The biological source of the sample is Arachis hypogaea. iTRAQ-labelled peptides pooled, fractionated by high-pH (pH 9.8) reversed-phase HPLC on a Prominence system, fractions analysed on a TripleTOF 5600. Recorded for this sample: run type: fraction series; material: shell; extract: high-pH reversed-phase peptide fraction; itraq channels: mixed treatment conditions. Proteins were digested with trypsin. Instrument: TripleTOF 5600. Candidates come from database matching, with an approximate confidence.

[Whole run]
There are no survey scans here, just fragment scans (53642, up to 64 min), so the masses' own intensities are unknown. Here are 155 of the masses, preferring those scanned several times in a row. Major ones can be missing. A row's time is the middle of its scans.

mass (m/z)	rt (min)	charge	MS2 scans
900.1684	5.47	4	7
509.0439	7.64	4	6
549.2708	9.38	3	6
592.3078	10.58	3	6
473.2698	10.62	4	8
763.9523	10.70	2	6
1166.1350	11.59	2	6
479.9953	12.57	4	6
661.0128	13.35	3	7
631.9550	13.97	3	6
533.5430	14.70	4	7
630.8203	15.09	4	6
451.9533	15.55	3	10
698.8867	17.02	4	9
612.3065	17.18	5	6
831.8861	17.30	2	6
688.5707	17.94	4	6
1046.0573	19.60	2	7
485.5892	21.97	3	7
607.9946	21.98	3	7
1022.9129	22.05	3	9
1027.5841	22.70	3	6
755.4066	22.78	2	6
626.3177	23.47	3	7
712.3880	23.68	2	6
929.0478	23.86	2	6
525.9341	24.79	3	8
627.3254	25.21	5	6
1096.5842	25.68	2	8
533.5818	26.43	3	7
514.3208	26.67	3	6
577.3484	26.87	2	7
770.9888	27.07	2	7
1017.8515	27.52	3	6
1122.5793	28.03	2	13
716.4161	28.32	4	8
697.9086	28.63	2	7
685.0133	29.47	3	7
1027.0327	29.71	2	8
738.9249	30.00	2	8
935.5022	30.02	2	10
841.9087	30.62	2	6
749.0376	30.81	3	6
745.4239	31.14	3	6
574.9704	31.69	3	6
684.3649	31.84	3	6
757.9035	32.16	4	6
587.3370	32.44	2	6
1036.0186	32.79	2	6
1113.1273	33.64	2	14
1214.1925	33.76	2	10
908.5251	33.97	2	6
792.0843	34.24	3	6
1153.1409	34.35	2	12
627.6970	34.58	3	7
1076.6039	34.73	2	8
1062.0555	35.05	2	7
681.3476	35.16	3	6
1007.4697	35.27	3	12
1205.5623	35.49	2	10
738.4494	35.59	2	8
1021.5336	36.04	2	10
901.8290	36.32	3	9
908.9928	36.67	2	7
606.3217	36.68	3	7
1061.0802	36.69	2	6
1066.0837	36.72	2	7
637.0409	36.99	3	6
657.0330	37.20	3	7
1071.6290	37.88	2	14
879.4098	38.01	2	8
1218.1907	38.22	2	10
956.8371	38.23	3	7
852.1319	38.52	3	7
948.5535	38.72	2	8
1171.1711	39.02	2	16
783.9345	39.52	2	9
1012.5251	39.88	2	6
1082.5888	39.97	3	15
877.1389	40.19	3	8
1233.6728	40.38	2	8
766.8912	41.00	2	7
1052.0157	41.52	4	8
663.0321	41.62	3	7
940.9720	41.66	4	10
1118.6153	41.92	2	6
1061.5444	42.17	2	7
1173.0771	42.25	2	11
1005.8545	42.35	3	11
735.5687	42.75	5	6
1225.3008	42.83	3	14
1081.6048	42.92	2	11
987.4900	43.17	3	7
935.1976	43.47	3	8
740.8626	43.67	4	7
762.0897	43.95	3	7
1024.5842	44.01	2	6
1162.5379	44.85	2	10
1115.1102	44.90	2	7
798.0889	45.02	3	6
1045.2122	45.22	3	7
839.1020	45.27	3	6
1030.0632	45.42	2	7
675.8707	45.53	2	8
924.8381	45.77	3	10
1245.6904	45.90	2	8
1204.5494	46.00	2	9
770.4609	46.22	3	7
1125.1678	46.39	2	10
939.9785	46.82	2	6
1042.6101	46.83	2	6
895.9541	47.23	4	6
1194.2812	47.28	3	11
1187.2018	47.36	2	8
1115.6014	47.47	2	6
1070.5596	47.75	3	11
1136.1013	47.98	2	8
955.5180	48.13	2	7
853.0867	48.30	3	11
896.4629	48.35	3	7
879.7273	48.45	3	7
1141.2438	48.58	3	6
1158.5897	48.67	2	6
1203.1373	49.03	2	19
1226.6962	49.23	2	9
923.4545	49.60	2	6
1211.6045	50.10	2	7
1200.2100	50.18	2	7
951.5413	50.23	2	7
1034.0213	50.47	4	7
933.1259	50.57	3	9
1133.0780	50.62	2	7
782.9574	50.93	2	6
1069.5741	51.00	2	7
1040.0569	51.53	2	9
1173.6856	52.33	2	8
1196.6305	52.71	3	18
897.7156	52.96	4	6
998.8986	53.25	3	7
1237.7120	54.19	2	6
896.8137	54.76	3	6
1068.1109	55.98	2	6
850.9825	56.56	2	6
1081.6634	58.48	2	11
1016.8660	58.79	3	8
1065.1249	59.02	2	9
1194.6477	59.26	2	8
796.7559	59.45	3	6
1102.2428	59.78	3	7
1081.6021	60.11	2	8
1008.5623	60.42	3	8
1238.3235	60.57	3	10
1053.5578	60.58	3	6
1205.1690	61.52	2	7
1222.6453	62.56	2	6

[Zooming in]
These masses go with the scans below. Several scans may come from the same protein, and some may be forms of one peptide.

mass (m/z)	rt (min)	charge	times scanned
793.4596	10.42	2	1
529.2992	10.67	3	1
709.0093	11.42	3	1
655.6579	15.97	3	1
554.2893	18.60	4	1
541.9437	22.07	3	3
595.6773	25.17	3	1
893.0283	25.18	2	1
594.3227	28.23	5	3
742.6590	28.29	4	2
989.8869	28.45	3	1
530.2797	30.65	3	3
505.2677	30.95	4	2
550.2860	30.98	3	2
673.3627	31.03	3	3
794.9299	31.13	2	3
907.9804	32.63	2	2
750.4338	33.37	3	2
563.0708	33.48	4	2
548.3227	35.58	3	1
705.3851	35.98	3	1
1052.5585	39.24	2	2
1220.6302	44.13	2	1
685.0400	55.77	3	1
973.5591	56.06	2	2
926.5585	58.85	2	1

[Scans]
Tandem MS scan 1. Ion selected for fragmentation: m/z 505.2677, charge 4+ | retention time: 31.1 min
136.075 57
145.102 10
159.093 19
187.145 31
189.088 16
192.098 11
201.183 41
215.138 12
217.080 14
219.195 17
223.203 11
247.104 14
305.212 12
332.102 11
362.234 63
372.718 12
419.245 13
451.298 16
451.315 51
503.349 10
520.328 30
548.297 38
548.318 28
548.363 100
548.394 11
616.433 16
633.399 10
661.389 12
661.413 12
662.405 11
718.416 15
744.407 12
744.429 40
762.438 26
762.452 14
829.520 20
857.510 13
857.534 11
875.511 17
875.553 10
Peptide call: (itraq8)-GWLTIYTSEDPK(itraq8), very strong, 99%
Annotation:
- immonium Y, 136.075
- immonium W, 159.093
- int LT-CO, 187.145
- int TS, 189.088
- int LT, 215.138
- int SE, 217.080
- tag ion, 305.212
- b1, 362.234
- y1, 451.315
- a2, 520.328
- b2, 548.318
- y2, 548.363
- a3, 633.399
- b3, 661.389
- b4-H2O, 744.429
- b4, 762.452
- b5-H2O, 857.510

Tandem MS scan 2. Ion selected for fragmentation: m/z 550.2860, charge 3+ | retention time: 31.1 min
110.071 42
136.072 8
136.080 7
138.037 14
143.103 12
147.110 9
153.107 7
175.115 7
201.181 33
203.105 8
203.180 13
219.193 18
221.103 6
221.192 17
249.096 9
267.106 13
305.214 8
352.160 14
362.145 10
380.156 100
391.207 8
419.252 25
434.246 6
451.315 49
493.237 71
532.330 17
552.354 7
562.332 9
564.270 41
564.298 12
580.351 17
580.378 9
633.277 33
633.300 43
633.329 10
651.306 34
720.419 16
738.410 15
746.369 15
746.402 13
Peptide call: (ac)-AEHLASIFGTEK(itraq8), very strong, 99%
Annotation:
- immonium H, 110.071
- int EH-H2O, 249.096
- int EH, 267.106
- a3, 352.160
- b3-H2O, 362.145
- b3, 380.156
- y5-H2O^2, 434.246
- y1, 451.315
- b4, 493.237
- b5, 564.270
- y2, 580.351
- b6-H2O, 633.300
- b6, 651.306
- y4-H2O, 720.419
- y4, 738.410
- b7-H2O, 746.369

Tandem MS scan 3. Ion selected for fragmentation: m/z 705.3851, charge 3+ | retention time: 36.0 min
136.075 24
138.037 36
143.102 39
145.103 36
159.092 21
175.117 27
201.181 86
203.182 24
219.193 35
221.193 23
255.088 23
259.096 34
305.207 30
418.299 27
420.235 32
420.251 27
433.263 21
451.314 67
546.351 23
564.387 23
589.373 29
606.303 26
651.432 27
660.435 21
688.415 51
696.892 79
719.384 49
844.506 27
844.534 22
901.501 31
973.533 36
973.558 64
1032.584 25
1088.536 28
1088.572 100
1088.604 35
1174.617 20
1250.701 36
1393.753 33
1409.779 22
Peptide call: (itraq8)-LQEQVMEGFPSIK(itraq8), strong, 90%
Annotation:
- b1, 418.299
- y1, 451.314
- b2, 546.351
- y3, 651.432

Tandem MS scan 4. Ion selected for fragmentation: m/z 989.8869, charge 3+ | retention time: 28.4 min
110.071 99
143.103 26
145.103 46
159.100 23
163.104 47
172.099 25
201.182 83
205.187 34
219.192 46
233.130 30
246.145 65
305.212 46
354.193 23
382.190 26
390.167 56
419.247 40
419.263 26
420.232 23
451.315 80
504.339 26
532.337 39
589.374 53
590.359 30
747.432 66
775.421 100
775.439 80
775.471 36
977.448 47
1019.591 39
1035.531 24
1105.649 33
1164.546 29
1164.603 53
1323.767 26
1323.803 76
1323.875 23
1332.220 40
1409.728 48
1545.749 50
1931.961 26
Peptide call: (itraq8)-NLGWPYEPFHVPEDVK(itraq8)K(itraq8), strong, 90%
Annotation:
- immonium H, 110.071
- tag ion, 305.212
- int PYE, 390.167
- b1, 419.263
- y1, 451.315
- a2, 504.339
- b2, 532.337
- b4, 775.439
- b7, 1164.603
- y6, 1323.803
- b10, 1545.749

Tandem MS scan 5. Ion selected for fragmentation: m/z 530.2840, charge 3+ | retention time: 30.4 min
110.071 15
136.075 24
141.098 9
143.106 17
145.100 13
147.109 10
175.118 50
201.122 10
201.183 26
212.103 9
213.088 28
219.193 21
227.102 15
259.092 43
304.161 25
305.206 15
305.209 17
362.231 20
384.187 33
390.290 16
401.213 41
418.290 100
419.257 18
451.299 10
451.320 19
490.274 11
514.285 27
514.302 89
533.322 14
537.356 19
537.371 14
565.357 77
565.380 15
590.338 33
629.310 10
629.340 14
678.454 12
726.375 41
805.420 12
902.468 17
Peptide call: (itraq8)-GIDPPSLDMLAR, strong, 90%
Annotation:
- y1, 175.118
- tag ion, 305.209
- b1, 362.231
- y4, 490.274
- b3, 590.338
- y7, 805.420
- y8, 902.468

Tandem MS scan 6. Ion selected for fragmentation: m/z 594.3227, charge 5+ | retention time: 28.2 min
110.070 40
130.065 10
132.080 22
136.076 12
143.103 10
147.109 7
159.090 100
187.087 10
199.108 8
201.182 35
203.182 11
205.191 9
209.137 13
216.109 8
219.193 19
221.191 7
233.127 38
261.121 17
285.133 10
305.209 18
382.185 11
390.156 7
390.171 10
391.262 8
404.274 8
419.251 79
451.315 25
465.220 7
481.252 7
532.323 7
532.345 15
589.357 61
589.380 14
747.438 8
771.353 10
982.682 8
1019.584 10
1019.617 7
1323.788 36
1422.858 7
The same neutral mass as scan 4, in a different charge state and at about the same time. The peaks in common include that scan's b2, y1 and y6.
Peptide call: (itraq8)-NLGWPYEPFHVPEDVK(itraq8)K(itraq8), strong, 90%
Annotation:
- immonium H, 110.070
- immonium Y, 136.076
- immonium W, 159.090
- int PY-CO, 233.127
- int PY, 261.121
- int FH, 285.133
- tag ion, 305.209
- int PFH, 382.185
- a1, 391.262
- b1, 419.251
- y1, 451.315
- int PFHV, 481.252
- b2, 532.345
- b3, 589.357
- y3, 982.682
- y6, 1323.788
- y7, 1422.858

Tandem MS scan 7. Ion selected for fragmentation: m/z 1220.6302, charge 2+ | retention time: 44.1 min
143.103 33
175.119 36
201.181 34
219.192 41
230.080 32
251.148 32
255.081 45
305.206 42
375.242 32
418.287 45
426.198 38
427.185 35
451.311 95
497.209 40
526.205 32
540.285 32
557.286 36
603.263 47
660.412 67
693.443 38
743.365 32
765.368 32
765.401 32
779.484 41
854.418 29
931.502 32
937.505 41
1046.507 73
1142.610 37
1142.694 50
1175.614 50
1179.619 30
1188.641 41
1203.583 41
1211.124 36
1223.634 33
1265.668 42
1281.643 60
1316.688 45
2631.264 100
Peptide call: (itraq8)-M(ox)LSSDIQGIPVVDAGFDSIR, strong, 90%
Annotation:
- y1, 175.119
- y3, 375.242
- y7, 765.401
- b5, 854.418
- y11, 1175.614
- prec-CH4SO^2, 1188.641
- b9, 1265.668

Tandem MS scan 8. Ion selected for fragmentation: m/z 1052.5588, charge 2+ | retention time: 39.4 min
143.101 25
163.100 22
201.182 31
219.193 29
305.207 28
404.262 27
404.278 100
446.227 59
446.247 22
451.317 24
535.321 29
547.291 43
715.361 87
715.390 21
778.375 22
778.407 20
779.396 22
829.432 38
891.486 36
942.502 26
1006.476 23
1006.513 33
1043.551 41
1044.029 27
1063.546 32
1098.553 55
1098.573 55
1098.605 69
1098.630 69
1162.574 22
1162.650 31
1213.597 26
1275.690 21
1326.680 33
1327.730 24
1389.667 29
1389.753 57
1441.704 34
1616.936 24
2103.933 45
Peptide call: (itraq8)-VMQDIDGVLNPATPSSR, very strong, 99%
Annotation:
- b1, 404.278
- y4, 446.227
- b2, 535.321
- y5, 547.291
- y7, 715.361
- b4, 778.407
- y8, 829.432
- b5, 891.486
- y9, 942.502
- b6, 1006.513
- prec-H2O^2, 1043.551
- prec-NH3^2, 1044.029
- b7, 1063.546
- y11, 1098.605
- y12, 1213.597
- b9, 1275.690
- y13, 1326.680
- b10, 1389.753
- y14, 1441.704

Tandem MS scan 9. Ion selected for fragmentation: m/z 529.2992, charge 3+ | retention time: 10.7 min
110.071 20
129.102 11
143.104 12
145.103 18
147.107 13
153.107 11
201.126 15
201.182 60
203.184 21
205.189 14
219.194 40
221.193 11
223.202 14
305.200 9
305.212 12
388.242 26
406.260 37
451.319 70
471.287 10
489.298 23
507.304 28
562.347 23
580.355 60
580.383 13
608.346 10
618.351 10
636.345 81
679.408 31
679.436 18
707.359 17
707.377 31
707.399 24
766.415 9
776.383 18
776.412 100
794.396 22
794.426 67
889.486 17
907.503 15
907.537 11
Peptide call: (itraq8)-TTEASLVEK(itraq8), very strong, 99%
Annotation:
- tag ion, 305.212
- y4-NH3^2, 388.242
- b1, 406.260
- y1, 451.319
- b2-H2O, 489.298
- b2, 507.304
- y2-H2O, 562.347
- y2, 580.355
- a3, 608.346
- b3-H2O, 618.351
- b3, 636.345
- y3, 679.436
- b4, 707.399
- b5-H2O, 776.412
- b5, 794.426
- b6-H2O, 889.486
- b6, 907.503

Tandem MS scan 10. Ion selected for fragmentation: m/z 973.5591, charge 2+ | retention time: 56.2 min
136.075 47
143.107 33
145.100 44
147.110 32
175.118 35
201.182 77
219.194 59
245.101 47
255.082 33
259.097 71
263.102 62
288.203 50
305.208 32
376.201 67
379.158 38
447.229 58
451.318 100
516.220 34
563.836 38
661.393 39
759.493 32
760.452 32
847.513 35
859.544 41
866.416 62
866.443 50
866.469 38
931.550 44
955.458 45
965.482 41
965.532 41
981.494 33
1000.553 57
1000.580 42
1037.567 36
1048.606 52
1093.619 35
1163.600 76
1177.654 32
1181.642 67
Peptide call: (itraq8)-LQDLLTSLC(cam)FK(itraq8), weak, 60%; (itraq8)-SQIIEALGATVERVR, very weak, 10%; another sequence or form, very weak, 30%
Another sequence also explains some of the peaks.
Annotation (first sequence):
- y1, 451.318
- b3, 661.393

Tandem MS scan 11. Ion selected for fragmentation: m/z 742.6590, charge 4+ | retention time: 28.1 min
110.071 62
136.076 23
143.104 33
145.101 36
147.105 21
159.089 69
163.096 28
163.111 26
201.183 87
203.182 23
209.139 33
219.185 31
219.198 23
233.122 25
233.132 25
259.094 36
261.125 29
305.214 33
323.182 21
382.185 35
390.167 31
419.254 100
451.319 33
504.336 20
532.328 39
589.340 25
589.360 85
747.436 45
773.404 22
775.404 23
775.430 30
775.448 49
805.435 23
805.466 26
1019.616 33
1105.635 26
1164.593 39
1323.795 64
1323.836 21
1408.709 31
The same neutral mass as scan 6, at another charge and at about the same time. The peaks in common include scan 6's b1, b3, y1 and y6.
Peptide call: (itraq8)-NLGWPYEPFHVPEDVK(itraq8)K(itraq8), very strong, 99%
Annotation:
- immonium H, 110.071
- immonium Y, 136.076
- immonium W, 159.089
- int PY, 261.125
- tag ion, 305.214
- int PFH, 382.185
- int PYE, 390.167
- b1, 419.254
- y1, 451.319
- a2, 504.336
- b3, 589.360
- b10^2, 773.404
- b4, 775.448
- b7, 1164.593
- y6, 1323.795
- b9, 1408.709

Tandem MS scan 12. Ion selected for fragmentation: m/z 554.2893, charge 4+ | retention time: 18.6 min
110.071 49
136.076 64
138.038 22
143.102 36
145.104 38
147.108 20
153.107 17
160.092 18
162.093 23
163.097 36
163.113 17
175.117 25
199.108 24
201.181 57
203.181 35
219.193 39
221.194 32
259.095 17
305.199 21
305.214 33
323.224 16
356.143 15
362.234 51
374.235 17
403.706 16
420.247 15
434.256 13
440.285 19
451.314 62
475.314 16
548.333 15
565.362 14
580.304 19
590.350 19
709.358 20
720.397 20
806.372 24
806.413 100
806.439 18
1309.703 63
Peptide call: (itraq8)-GIDDGK(itraq8)DVPEEYLR, very strong, 99%
Annotation:
- immonium Y, 136.076
- y1, 175.117
- tag ion, 305.214
- int PEE, 356.143
- b1, 362.234
- y6^2, 403.706
- b2, 475.314
- y4, 580.304
- b3, 590.350
- y5, 709.358
- y6, 806.413
- b7, 1309.703

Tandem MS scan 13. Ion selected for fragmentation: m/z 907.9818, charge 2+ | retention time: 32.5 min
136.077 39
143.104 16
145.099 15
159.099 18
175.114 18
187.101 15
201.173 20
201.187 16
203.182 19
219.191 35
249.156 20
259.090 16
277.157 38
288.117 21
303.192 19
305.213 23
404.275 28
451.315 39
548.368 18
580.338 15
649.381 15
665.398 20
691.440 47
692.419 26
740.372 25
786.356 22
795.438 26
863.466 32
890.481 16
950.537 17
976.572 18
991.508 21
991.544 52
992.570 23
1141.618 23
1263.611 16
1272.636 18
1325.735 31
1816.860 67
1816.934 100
Peptide call: YIITGEFPAGWEK(itraq8), weak, 55%; another sequence or form, weak, 45%
Annotation:
- immonium Y, 136.077
- a2, 249.156
- b2, 277.157
- tag ion, 305.213
- y1, 451.315
- y6, 991.544

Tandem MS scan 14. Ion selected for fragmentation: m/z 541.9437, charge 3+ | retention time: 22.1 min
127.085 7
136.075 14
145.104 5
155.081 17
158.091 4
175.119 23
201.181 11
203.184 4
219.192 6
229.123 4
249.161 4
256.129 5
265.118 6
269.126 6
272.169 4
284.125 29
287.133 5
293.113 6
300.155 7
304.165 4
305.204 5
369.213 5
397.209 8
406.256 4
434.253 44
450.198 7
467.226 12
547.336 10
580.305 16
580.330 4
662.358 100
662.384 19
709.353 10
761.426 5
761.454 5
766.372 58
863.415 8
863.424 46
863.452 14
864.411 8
Peptide call: (itraq8)-ELDVPGEIYER, very strong, 99%
Annotation:
- int PG-CO, 127.085
- immonium Y, 136.075
- int PG, 155.081
- y1-NH3, 158.091
- y1, 175.119
- int YE-CO, 265.118
- int PGE, 284.125
- y2-NH3, 287.133
- int YE, 293.113
- int GEI, 300.155
- y2, 304.165
- int PGEI, 397.209
- a1, 406.256
- b1, 434.253
- y3-NH3, 450.198
- y3, 467.226
- b2, 547.336
- y4, 580.305
- b3, 662.358
- y5, 709.353
- b4, 761.426
- y6, 766.372
- y7, 863.424

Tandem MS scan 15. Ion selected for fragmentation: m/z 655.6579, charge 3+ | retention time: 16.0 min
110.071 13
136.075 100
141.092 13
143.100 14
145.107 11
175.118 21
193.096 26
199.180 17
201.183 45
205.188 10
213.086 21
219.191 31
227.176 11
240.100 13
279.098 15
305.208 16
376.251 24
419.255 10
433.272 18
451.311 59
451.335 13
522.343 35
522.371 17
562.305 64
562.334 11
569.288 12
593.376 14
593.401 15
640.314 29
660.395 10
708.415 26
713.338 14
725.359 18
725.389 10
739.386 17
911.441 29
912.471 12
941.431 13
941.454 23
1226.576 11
Peptide call: (itraq8)-AGEYADLSDVAEQHR, very strong, 99%
Annotation:
- immonium H, 110.071
- immonium Y, 136.075
- y1, 175.118
- b1, 376.251
- b2, 433.272
- b3, 562.305
- y4, 569.288
- y5, 640.314
- b4, 725.389
- y6, 739.386
- b6, 911.441
- y8, 941.454
- b9, 1226.576

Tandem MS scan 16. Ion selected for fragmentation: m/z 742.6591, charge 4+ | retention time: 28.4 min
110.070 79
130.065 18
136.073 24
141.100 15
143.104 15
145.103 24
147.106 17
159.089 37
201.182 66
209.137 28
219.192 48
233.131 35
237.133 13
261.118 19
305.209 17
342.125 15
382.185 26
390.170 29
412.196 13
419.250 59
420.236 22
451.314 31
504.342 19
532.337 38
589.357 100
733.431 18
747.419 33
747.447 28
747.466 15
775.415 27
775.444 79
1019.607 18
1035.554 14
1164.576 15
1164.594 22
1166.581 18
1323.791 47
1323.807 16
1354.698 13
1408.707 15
The same precursor as scan 11 and at about the same time. Shared peaks include scan 11's b1, b3, b4, b7, b9, y1 and y6.
Peptide call: (itraq8)-NLGWPYEPFHVPEDVK(itraq8)K(itraq8), very strong, 99%
Annotation:
- immonium H, 110.070
- immonium Y, 136.073
- immonium W, 159.089
- int HV-CO, 209.137
- int HV, 237.133
- tag ion, 305.209
- int PED, 342.125
- int PFH, 382.185
- b1, 419.250
- y1, 451.314
- a2, 504.342
- b2, 532.337
- b3, 589.357
- b4, 775.444
- b6, 1035.554
- b7, 1164.594
- y6, 1323.807
- b9, 1408.707

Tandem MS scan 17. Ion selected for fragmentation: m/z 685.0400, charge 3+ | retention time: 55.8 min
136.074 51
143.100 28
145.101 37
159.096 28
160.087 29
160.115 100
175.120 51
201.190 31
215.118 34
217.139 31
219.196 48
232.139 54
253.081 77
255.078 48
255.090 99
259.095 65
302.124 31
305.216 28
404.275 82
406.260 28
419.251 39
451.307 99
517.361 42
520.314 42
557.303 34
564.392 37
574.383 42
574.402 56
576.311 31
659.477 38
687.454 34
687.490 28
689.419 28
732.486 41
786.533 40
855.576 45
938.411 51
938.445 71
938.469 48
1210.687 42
Peptide call: (itraq8)-VLGLVSIQPFFGGEER at M+1, weak, 50%; (itraq8)-VLGLVSIQ(deam)PFFGGEER, very weak, 25%; another sequence or form, very weak, 25%
The 1 Da shift has two readings: isotope or deamidation.
Annotation (first sequence):
- y1, 175.120
- b1, 404.275
- b2, 517.361
- b3, 574.383
- b4, 687.454
- b5, 786.533
- b6-H2O, 855.576
- y8, 938.445

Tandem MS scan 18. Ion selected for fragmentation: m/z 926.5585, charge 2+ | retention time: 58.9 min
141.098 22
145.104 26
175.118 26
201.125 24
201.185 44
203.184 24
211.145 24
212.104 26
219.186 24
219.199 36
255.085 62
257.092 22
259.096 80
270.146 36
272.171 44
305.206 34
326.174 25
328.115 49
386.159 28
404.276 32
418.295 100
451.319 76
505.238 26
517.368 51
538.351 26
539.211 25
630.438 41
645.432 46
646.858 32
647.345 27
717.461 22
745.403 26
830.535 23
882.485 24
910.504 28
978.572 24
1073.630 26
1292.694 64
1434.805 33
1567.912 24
Peptide call: (itraq8)-IVQWLEGLASK(itraq8), very strong, 99%
Annotation:
- b1, 418.295
- y1, 451.319
- b2, 517.368
- y2, 538.351
- b3, 645.432
- b6, 1073.630
- y10, 1434.805

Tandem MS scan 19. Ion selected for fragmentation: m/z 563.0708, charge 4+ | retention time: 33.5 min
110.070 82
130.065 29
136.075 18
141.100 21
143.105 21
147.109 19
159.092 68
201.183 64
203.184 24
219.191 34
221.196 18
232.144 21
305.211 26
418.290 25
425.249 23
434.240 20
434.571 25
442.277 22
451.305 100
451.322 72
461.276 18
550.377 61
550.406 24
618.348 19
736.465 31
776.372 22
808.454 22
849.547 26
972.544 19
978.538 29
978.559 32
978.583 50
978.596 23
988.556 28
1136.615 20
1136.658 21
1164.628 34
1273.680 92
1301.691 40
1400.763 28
Peptide call: (itraq8)-RFEALGWHVIWVK(itraq8), very strong, 99%
Annotation:
- immonium H, 110.070
- immonium W, 159.092
- tag ion, 305.211
- b8^3, 434.571
- y1, 451.322
- b5^2, 461.276
- y2, 550.377
- y3, 736.465
- b4, 808.454
- y4, 849.547
- b6, 978.559
- b7, 1164.628
- b8, 1301.691
- b9, 1400.763

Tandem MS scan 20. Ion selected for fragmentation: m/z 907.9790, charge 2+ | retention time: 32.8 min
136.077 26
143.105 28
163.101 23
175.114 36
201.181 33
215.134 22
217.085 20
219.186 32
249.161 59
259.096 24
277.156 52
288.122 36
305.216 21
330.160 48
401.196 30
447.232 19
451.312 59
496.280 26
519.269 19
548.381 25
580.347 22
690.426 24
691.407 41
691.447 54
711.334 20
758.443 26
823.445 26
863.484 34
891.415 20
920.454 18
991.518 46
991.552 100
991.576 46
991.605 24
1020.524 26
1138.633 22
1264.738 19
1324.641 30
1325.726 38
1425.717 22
Peptide call: YIITGEFPAGWEK(itraq8), moderate, 75%; another sequence or form, very weak, 25%
Annotation:
- immonium Y, 136.077
- a2, 249.161
- b2, 277.156
- int TGE, 288.122
- y1, 451.312
- y6^2, 496.280
- y6, 991.552
- y7, 1138.633
- y10, 1425.717

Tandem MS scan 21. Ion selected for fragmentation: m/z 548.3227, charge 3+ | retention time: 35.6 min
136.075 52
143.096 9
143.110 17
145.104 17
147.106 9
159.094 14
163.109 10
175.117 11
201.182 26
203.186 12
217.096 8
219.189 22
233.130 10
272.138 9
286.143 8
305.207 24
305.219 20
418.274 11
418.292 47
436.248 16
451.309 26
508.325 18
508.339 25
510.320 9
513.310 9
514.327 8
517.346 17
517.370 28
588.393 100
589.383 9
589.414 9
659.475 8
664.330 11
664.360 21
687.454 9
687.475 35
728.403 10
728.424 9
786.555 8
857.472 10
Peptide call: (itraq8)-IVAVVEGYGK(itraq8), very strong, 99%
Annotation:
- immonium Y, 136.075
- b1, 418.292
- y2, 508.339
- b2, 517.370
- b3, 588.393
- a4, 659.475
- b4, 687.475
- y4, 728.424
- y5, 857.472

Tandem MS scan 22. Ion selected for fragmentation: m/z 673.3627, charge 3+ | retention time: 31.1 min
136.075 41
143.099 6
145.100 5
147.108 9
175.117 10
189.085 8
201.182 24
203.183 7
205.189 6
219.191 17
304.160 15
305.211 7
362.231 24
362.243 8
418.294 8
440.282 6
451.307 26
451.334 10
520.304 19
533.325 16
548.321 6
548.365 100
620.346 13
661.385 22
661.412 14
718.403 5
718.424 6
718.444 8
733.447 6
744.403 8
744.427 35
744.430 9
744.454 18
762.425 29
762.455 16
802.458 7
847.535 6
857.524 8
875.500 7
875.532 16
The same neutral mass as scan 1, at another charge and at about the same time. The peaks in common include scan 1's b1, b2, b3, b4 and y2.
Peptide call: (itraq8)-GWLTIYTSEDPK(itraq8), very strong, 99%
Annotation:
- immonium Y, 136.075
- tag ion, 305.211
- b1, 362.231
- b2, 548.321
- y2, 548.365
- b3, 661.385
- b4-H2O, 744.430
- b4, 762.455
- a5, 847.535
- b5-H2O, 857.524
- b5, 875.532

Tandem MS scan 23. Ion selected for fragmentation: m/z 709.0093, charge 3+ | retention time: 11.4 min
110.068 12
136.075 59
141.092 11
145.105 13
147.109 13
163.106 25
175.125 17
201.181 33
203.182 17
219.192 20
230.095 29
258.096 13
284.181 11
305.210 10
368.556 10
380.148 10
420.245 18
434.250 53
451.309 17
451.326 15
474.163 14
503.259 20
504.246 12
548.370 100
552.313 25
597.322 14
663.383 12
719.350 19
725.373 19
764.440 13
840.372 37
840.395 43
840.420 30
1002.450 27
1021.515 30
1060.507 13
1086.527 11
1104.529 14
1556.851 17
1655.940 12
Peptide call: (itraq8)-EYQDYTPC(cam)TDPK(itraq8), very strong, 99%
Annotation:
- immonium Y, 136.075
- tag ion, 305.210
- b1, 434.250
- y1, 451.326
- int PC(cam)TD, 474.163
- y2, 548.370
- b2, 597.322
- y3, 663.383
- b3, 725.373
- y4, 764.440
- b4, 840.395
- y6, 1021.515
- b6, 1104.529

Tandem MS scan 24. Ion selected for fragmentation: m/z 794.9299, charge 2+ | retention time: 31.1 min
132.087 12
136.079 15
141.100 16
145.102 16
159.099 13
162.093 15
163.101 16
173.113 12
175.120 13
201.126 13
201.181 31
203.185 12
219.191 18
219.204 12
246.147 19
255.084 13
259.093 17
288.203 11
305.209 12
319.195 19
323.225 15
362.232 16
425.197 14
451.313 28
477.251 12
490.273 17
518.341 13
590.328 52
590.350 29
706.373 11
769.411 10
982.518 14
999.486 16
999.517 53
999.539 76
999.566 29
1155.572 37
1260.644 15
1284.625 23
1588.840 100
The same neutral mass as scan 5, in a different charge state. Recurring here: scan 5's b1, b3, y1 and y4.
Peptide call: (itraq8)-GIDPPSLDMLAR, strong, 90%
Annotation:
- y1, 175.120
- b1, 362.232
- y4, 490.273
- b3, 590.350
- y9-NH3, 982.518
- y9, 999.539

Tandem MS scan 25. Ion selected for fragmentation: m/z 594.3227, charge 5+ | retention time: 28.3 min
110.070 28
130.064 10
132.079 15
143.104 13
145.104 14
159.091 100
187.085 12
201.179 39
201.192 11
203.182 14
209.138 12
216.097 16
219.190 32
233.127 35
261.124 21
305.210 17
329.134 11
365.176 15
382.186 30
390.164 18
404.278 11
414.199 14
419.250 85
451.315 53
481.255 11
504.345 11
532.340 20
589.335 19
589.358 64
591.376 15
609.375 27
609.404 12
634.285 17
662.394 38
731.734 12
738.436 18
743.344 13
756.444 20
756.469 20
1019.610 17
Same precursor as scan 6 and at about the same time. The peaks in common include that scan's b1, b2, b3 and y1.
Peptide call: (itraq8)-NLGWPYEPFHVPEDVK(itraq8)K(itraq8), strong, 90%
Annotation:
- immonium H, 110.070
- immonium W, 159.091
- tag ion, 305.210
- int PFH, 382.186
- int PYE, 390.164
- b1, 419.250
- y1, 451.315
- int PFHV, 481.255
- a2, 504.345
- b2, 532.340
- b3, 589.358
- int PYEPF, 634.285
- y6^2, 662.394
- y13^3, 731.734

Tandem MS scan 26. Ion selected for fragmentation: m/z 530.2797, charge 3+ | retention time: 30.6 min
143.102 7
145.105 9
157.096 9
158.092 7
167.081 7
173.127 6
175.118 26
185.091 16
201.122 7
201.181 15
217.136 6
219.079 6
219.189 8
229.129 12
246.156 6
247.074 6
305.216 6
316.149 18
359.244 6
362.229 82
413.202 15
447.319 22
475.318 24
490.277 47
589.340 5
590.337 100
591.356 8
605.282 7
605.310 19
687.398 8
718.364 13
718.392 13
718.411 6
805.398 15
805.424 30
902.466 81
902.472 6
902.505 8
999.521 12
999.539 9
Same precursor as scan 5 and at about the same time. Shared peaks include scan 5's b1, b3, y1, y4, y7 and y8.
Peptide call: (itraq8)-GIDPPSLDMLAR, very strong, 99%
Annotation:
- int PS-CO, 157.096
- y1-NH3, 158.092
- int PS-H2O, 167.081
- int SL-CO, 173.127
- y1, 175.118
- int PS, 185.091
- int SL, 201.122
- int DM-CO, 219.079
- y2-NH3, 229.129
- y2, 246.156
- int DM, 247.074
- int SLD, 316.149
- y3, 359.244
- b1, 362.229
- int PSLD, 413.202
- a2, 447.319
- b2, 475.318
- y4, 490.277
- b3, 590.337
- y5, 605.310
- b4, 687.398
- y6, 718.392
- y7, 805.424
- y8, 902.472
- y9, 999.521

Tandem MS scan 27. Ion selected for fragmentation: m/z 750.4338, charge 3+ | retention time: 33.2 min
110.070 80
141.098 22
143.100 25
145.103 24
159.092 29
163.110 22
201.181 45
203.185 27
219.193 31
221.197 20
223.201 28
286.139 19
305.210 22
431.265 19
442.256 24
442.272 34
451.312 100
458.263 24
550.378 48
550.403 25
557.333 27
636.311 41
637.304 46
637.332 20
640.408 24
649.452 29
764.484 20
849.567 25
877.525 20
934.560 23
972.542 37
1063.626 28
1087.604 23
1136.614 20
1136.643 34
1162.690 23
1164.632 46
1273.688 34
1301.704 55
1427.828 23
Same neutral mass as scan 19, in a different charge state and at about the same time. The peaks in common include that scan's b7, b8, y1 and y2.
Peptide call: (itraq8)-RFEALGWHVIWVK(itraq8), strong, 90%
Annotation:
- immonium H, 110.070
- immonium W, 159.092
- tag ion, 305.210
- y1, 451.312
- y2, 550.378
- a7, 1136.643
- b7, 1164.632
- a8, 1273.688
- b8, 1301.704

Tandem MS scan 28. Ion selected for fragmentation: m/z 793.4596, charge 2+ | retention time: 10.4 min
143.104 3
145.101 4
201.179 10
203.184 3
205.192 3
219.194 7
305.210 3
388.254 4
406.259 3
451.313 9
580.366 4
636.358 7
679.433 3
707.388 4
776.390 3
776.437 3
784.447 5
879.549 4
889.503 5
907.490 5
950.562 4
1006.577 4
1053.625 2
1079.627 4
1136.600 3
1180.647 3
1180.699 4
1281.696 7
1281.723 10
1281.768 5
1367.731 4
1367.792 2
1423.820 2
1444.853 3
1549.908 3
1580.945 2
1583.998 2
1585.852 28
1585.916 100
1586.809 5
Same neutral mass as scan 9, at another charge and at about the same time. Recurring here: scan 9's b1, b3, b4, b6, y1, y2 and y3.
Peptide call: (itraq8)-TTEASLVEK(itraq8), very strong, 99%
Annotation:
- y4-NH3^2, 388.254
- b1, 406.259
- y1, 451.313
- y2, 580.366
- b3, 636.358
- y3, 679.433
- b4, 707.388
- prec-H2O^2, 784.447
- y5, 879.549
- b6-H2O, 889.503
- b6, 907.490
- b7, 1006.577
- y7, 1079.627

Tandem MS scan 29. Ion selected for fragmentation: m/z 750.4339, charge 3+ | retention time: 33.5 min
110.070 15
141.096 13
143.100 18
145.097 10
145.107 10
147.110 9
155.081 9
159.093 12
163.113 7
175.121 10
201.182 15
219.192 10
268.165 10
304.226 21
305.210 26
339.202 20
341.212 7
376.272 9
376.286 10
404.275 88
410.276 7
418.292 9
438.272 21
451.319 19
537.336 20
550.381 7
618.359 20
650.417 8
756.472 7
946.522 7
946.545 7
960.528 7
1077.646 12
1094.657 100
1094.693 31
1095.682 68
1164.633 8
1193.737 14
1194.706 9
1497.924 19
Same precursor as scan 27 and at about the same time. The peaks in common include scan 27's b7, y1 and y2.
Peptide call: (itraq8)-RFEALGWHVIWVK(itraq8), strong, 90%
Annotation:
- immonium H, 110.070
- immonium W, 159.093
- y1, 451.319
- y2, 550.381
- b7, 1164.633

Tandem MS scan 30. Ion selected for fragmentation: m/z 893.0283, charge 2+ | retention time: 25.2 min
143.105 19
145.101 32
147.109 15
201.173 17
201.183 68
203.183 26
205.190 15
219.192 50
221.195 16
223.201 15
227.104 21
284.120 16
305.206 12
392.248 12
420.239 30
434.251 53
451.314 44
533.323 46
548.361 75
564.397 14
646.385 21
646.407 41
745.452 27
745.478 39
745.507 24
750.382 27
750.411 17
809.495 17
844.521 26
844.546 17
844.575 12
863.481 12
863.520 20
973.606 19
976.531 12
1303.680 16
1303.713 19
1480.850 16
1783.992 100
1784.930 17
Peptide call: (itraq8)-SATADILTGLSK(itraq8), strong, 85%; another sequence or form, very weak, 15%
Annotation:
- b1, 392.248
- y1, 451.314
- b5, 750.382
- y5, 809.495
- b6, 863.481

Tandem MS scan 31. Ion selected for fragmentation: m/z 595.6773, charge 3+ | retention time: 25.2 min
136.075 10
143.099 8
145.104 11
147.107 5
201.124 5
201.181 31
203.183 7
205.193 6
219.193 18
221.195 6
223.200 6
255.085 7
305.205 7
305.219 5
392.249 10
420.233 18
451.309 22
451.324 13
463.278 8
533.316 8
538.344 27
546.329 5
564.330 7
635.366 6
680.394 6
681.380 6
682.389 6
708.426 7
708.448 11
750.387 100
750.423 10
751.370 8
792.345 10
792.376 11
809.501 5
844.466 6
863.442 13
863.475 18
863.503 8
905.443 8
The same neutral mass as scan 30, in a different charge state and at about the same time. Shared peaks include that scan's b1, b5, b6, y1 and y5.
Peptide call: (itraq8)-SATADILTGLSK(itraq8), very strong, 99%
Annotation:
- int LS, 201.124
- b1, 392.249
- y1, 451.324
- b2, 463.278
- y2, 538.344
- b3-H2O, 546.329
- b3, 564.330
- b4, 635.366
- y4, 708.448
- b5, 750.387
- y5, 809.501
- b6, 863.475

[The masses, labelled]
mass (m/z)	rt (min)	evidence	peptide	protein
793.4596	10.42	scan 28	(itraq8)-TTEASLVEK(itraq8)	transketolase (A0A444XUY6)
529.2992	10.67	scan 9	(itraq8)-TTEASLVEK(itraq8)	transketolase (A0A444XUY6)
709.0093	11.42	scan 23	(itraq8)-EYQDYTPC(cam)TDPK(itraq8)	Methyltransferase (A0A444WVK0)
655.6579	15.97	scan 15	(itraq8)-AGEYADLSDVAEQHR	Nuclear pore complex protein (A0A445AP26)
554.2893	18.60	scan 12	(itraq8)-GIDDGK(itraq8)DVPEEYLR	SEC7 domain-containing protein (A0A444ZLF4)
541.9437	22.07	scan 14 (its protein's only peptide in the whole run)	(itraq8)-ELDVPGEIYER	Vacuolar protein sorting-associated protein (A0A445BPN8) (rests on one peptide)
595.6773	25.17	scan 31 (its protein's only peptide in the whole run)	(itraq8)-SATADILTGLSK(itraq8)	Dual specificity protein phosphatase 4 (A0A445BGJ5) (rests on one peptide)
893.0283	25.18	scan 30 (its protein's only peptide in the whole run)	(itraq8)-SATADILTGLSK(itraq8)	Dual specificity protein phosphatase 4 (A0A445BGJ5) (rests on one peptide)
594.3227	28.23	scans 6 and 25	(itraq8)-NLGWPYEPFHVPEDVK(itraq8)K(itraq8)	transketolase (A0A444XUY6)
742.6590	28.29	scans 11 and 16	(itraq8)-NLGWPYEPFHVPEDVK(itraq8)K(itraq8)	transketolase (A0A444XUY6)
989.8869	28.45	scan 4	(itraq8)-NLGWPYEPFHVPEDVK(itraq8)K(itraq8)	transketolase (A0A444XUY6)
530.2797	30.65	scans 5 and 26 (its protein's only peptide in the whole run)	(itraq8)-GIDPPSLDMLAR	T-complex protein 1 subunit zeta (A0A445D9Y2) (rests on one peptide)
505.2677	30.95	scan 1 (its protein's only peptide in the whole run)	(itraq8)-GWLTIYTSEDPK(itraq8)	Phospholipase A1 (A0A445A4R0) (rests on one peptide)
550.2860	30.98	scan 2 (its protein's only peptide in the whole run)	(ac)-AEHLASIFGTEK(itraq8)	Splicing factor U2af small subunit B (A0A445B0Q6) (rests on one peptide)
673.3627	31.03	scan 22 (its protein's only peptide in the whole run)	(itraq8)-GWLTIYTSEDPK(itraq8)	Phospholipase A1 (A0A445A4R0) (rests on one peptide)
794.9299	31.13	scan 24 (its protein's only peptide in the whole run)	(itraq8)-GIDPPSLDMLAR	T-complex protein 1 subunit zeta (A0A445D9Y2) (rests on one peptide)
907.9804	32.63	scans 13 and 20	YIITGEFPAGWEK(itraq8) (uncertain)	transketolase (A0A444XUY6), if the peptide is right
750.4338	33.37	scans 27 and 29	(itraq8)-RFEALGWHVIWVK(itraq8)	transketolase (A0A444XUY6)
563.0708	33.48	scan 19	(itraq8)-RFEALGWHVIWVK(itraq8)	transketolase (A0A444XUY6)
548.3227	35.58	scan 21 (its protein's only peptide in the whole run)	(itraq8)-IVAVVEGYGK(itraq8)	allantoinase (A0A445BBF5) (rests on one peptide)
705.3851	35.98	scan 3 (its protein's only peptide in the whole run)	(itraq8)-LQEQVMEGFPSIK(itraq8)	Nucleoporin Nup133/Nup155-like N-terminal domain-containing protein (A0A445C2T7) (rests on one peptide)
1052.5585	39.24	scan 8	(itraq8)-VMQDIDGVLNPATPSSR	SEC7 domain-containing protein (A0A444ZLF4)
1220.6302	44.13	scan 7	(itraq8)-M(ox)LSSDIQGIPVVDAGFDSIR	Nuclear pore complex protein (A0A445AP26)
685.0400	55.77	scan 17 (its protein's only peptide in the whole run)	(itraq8)-VLGLVSIQPFFGGEER at M+1 (only a guess)	Alpha/beta hydrolase fold-3 domain-containing protein (A0A445D4T1), if the peptide is right (rests on one peptide)
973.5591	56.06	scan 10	(itraq8)-LQDLLTSLC(cam)FK(itraq8) (uncertain)	Methyltransferase (A0A444WVK0), if the peptide is right
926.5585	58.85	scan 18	(itraq8)-IVQWLEGLASK(itraq8)	Nuclear pore complex protein (A0A445AP26)

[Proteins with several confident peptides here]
- Scans 4, 6, 9, 11, 16, 19, 25, 27, 28 and 29: 3 peptides of transketolase (Ahy_B09g099515, A0A444XUY6). These scans cover residues 95-103, 302-314 and 375-391 of its 761 residues. Scans 13 and 20 may belong here too.
- Scans 7, 15 and 18: 3 peptides of Nuclear pore complex protein (Ahy_B01g052297, A0A445AP26). These scans cover residues 94-113, 253-263 and 698-712 of its 1087 residues.
- Scans 8 and 12: 2 peptides of SEC7 domain-containing protein (Ahy_B04g071711, A0A444ZLF4). These scans cover residues 261-277 and 784-797 of its 1793 residues.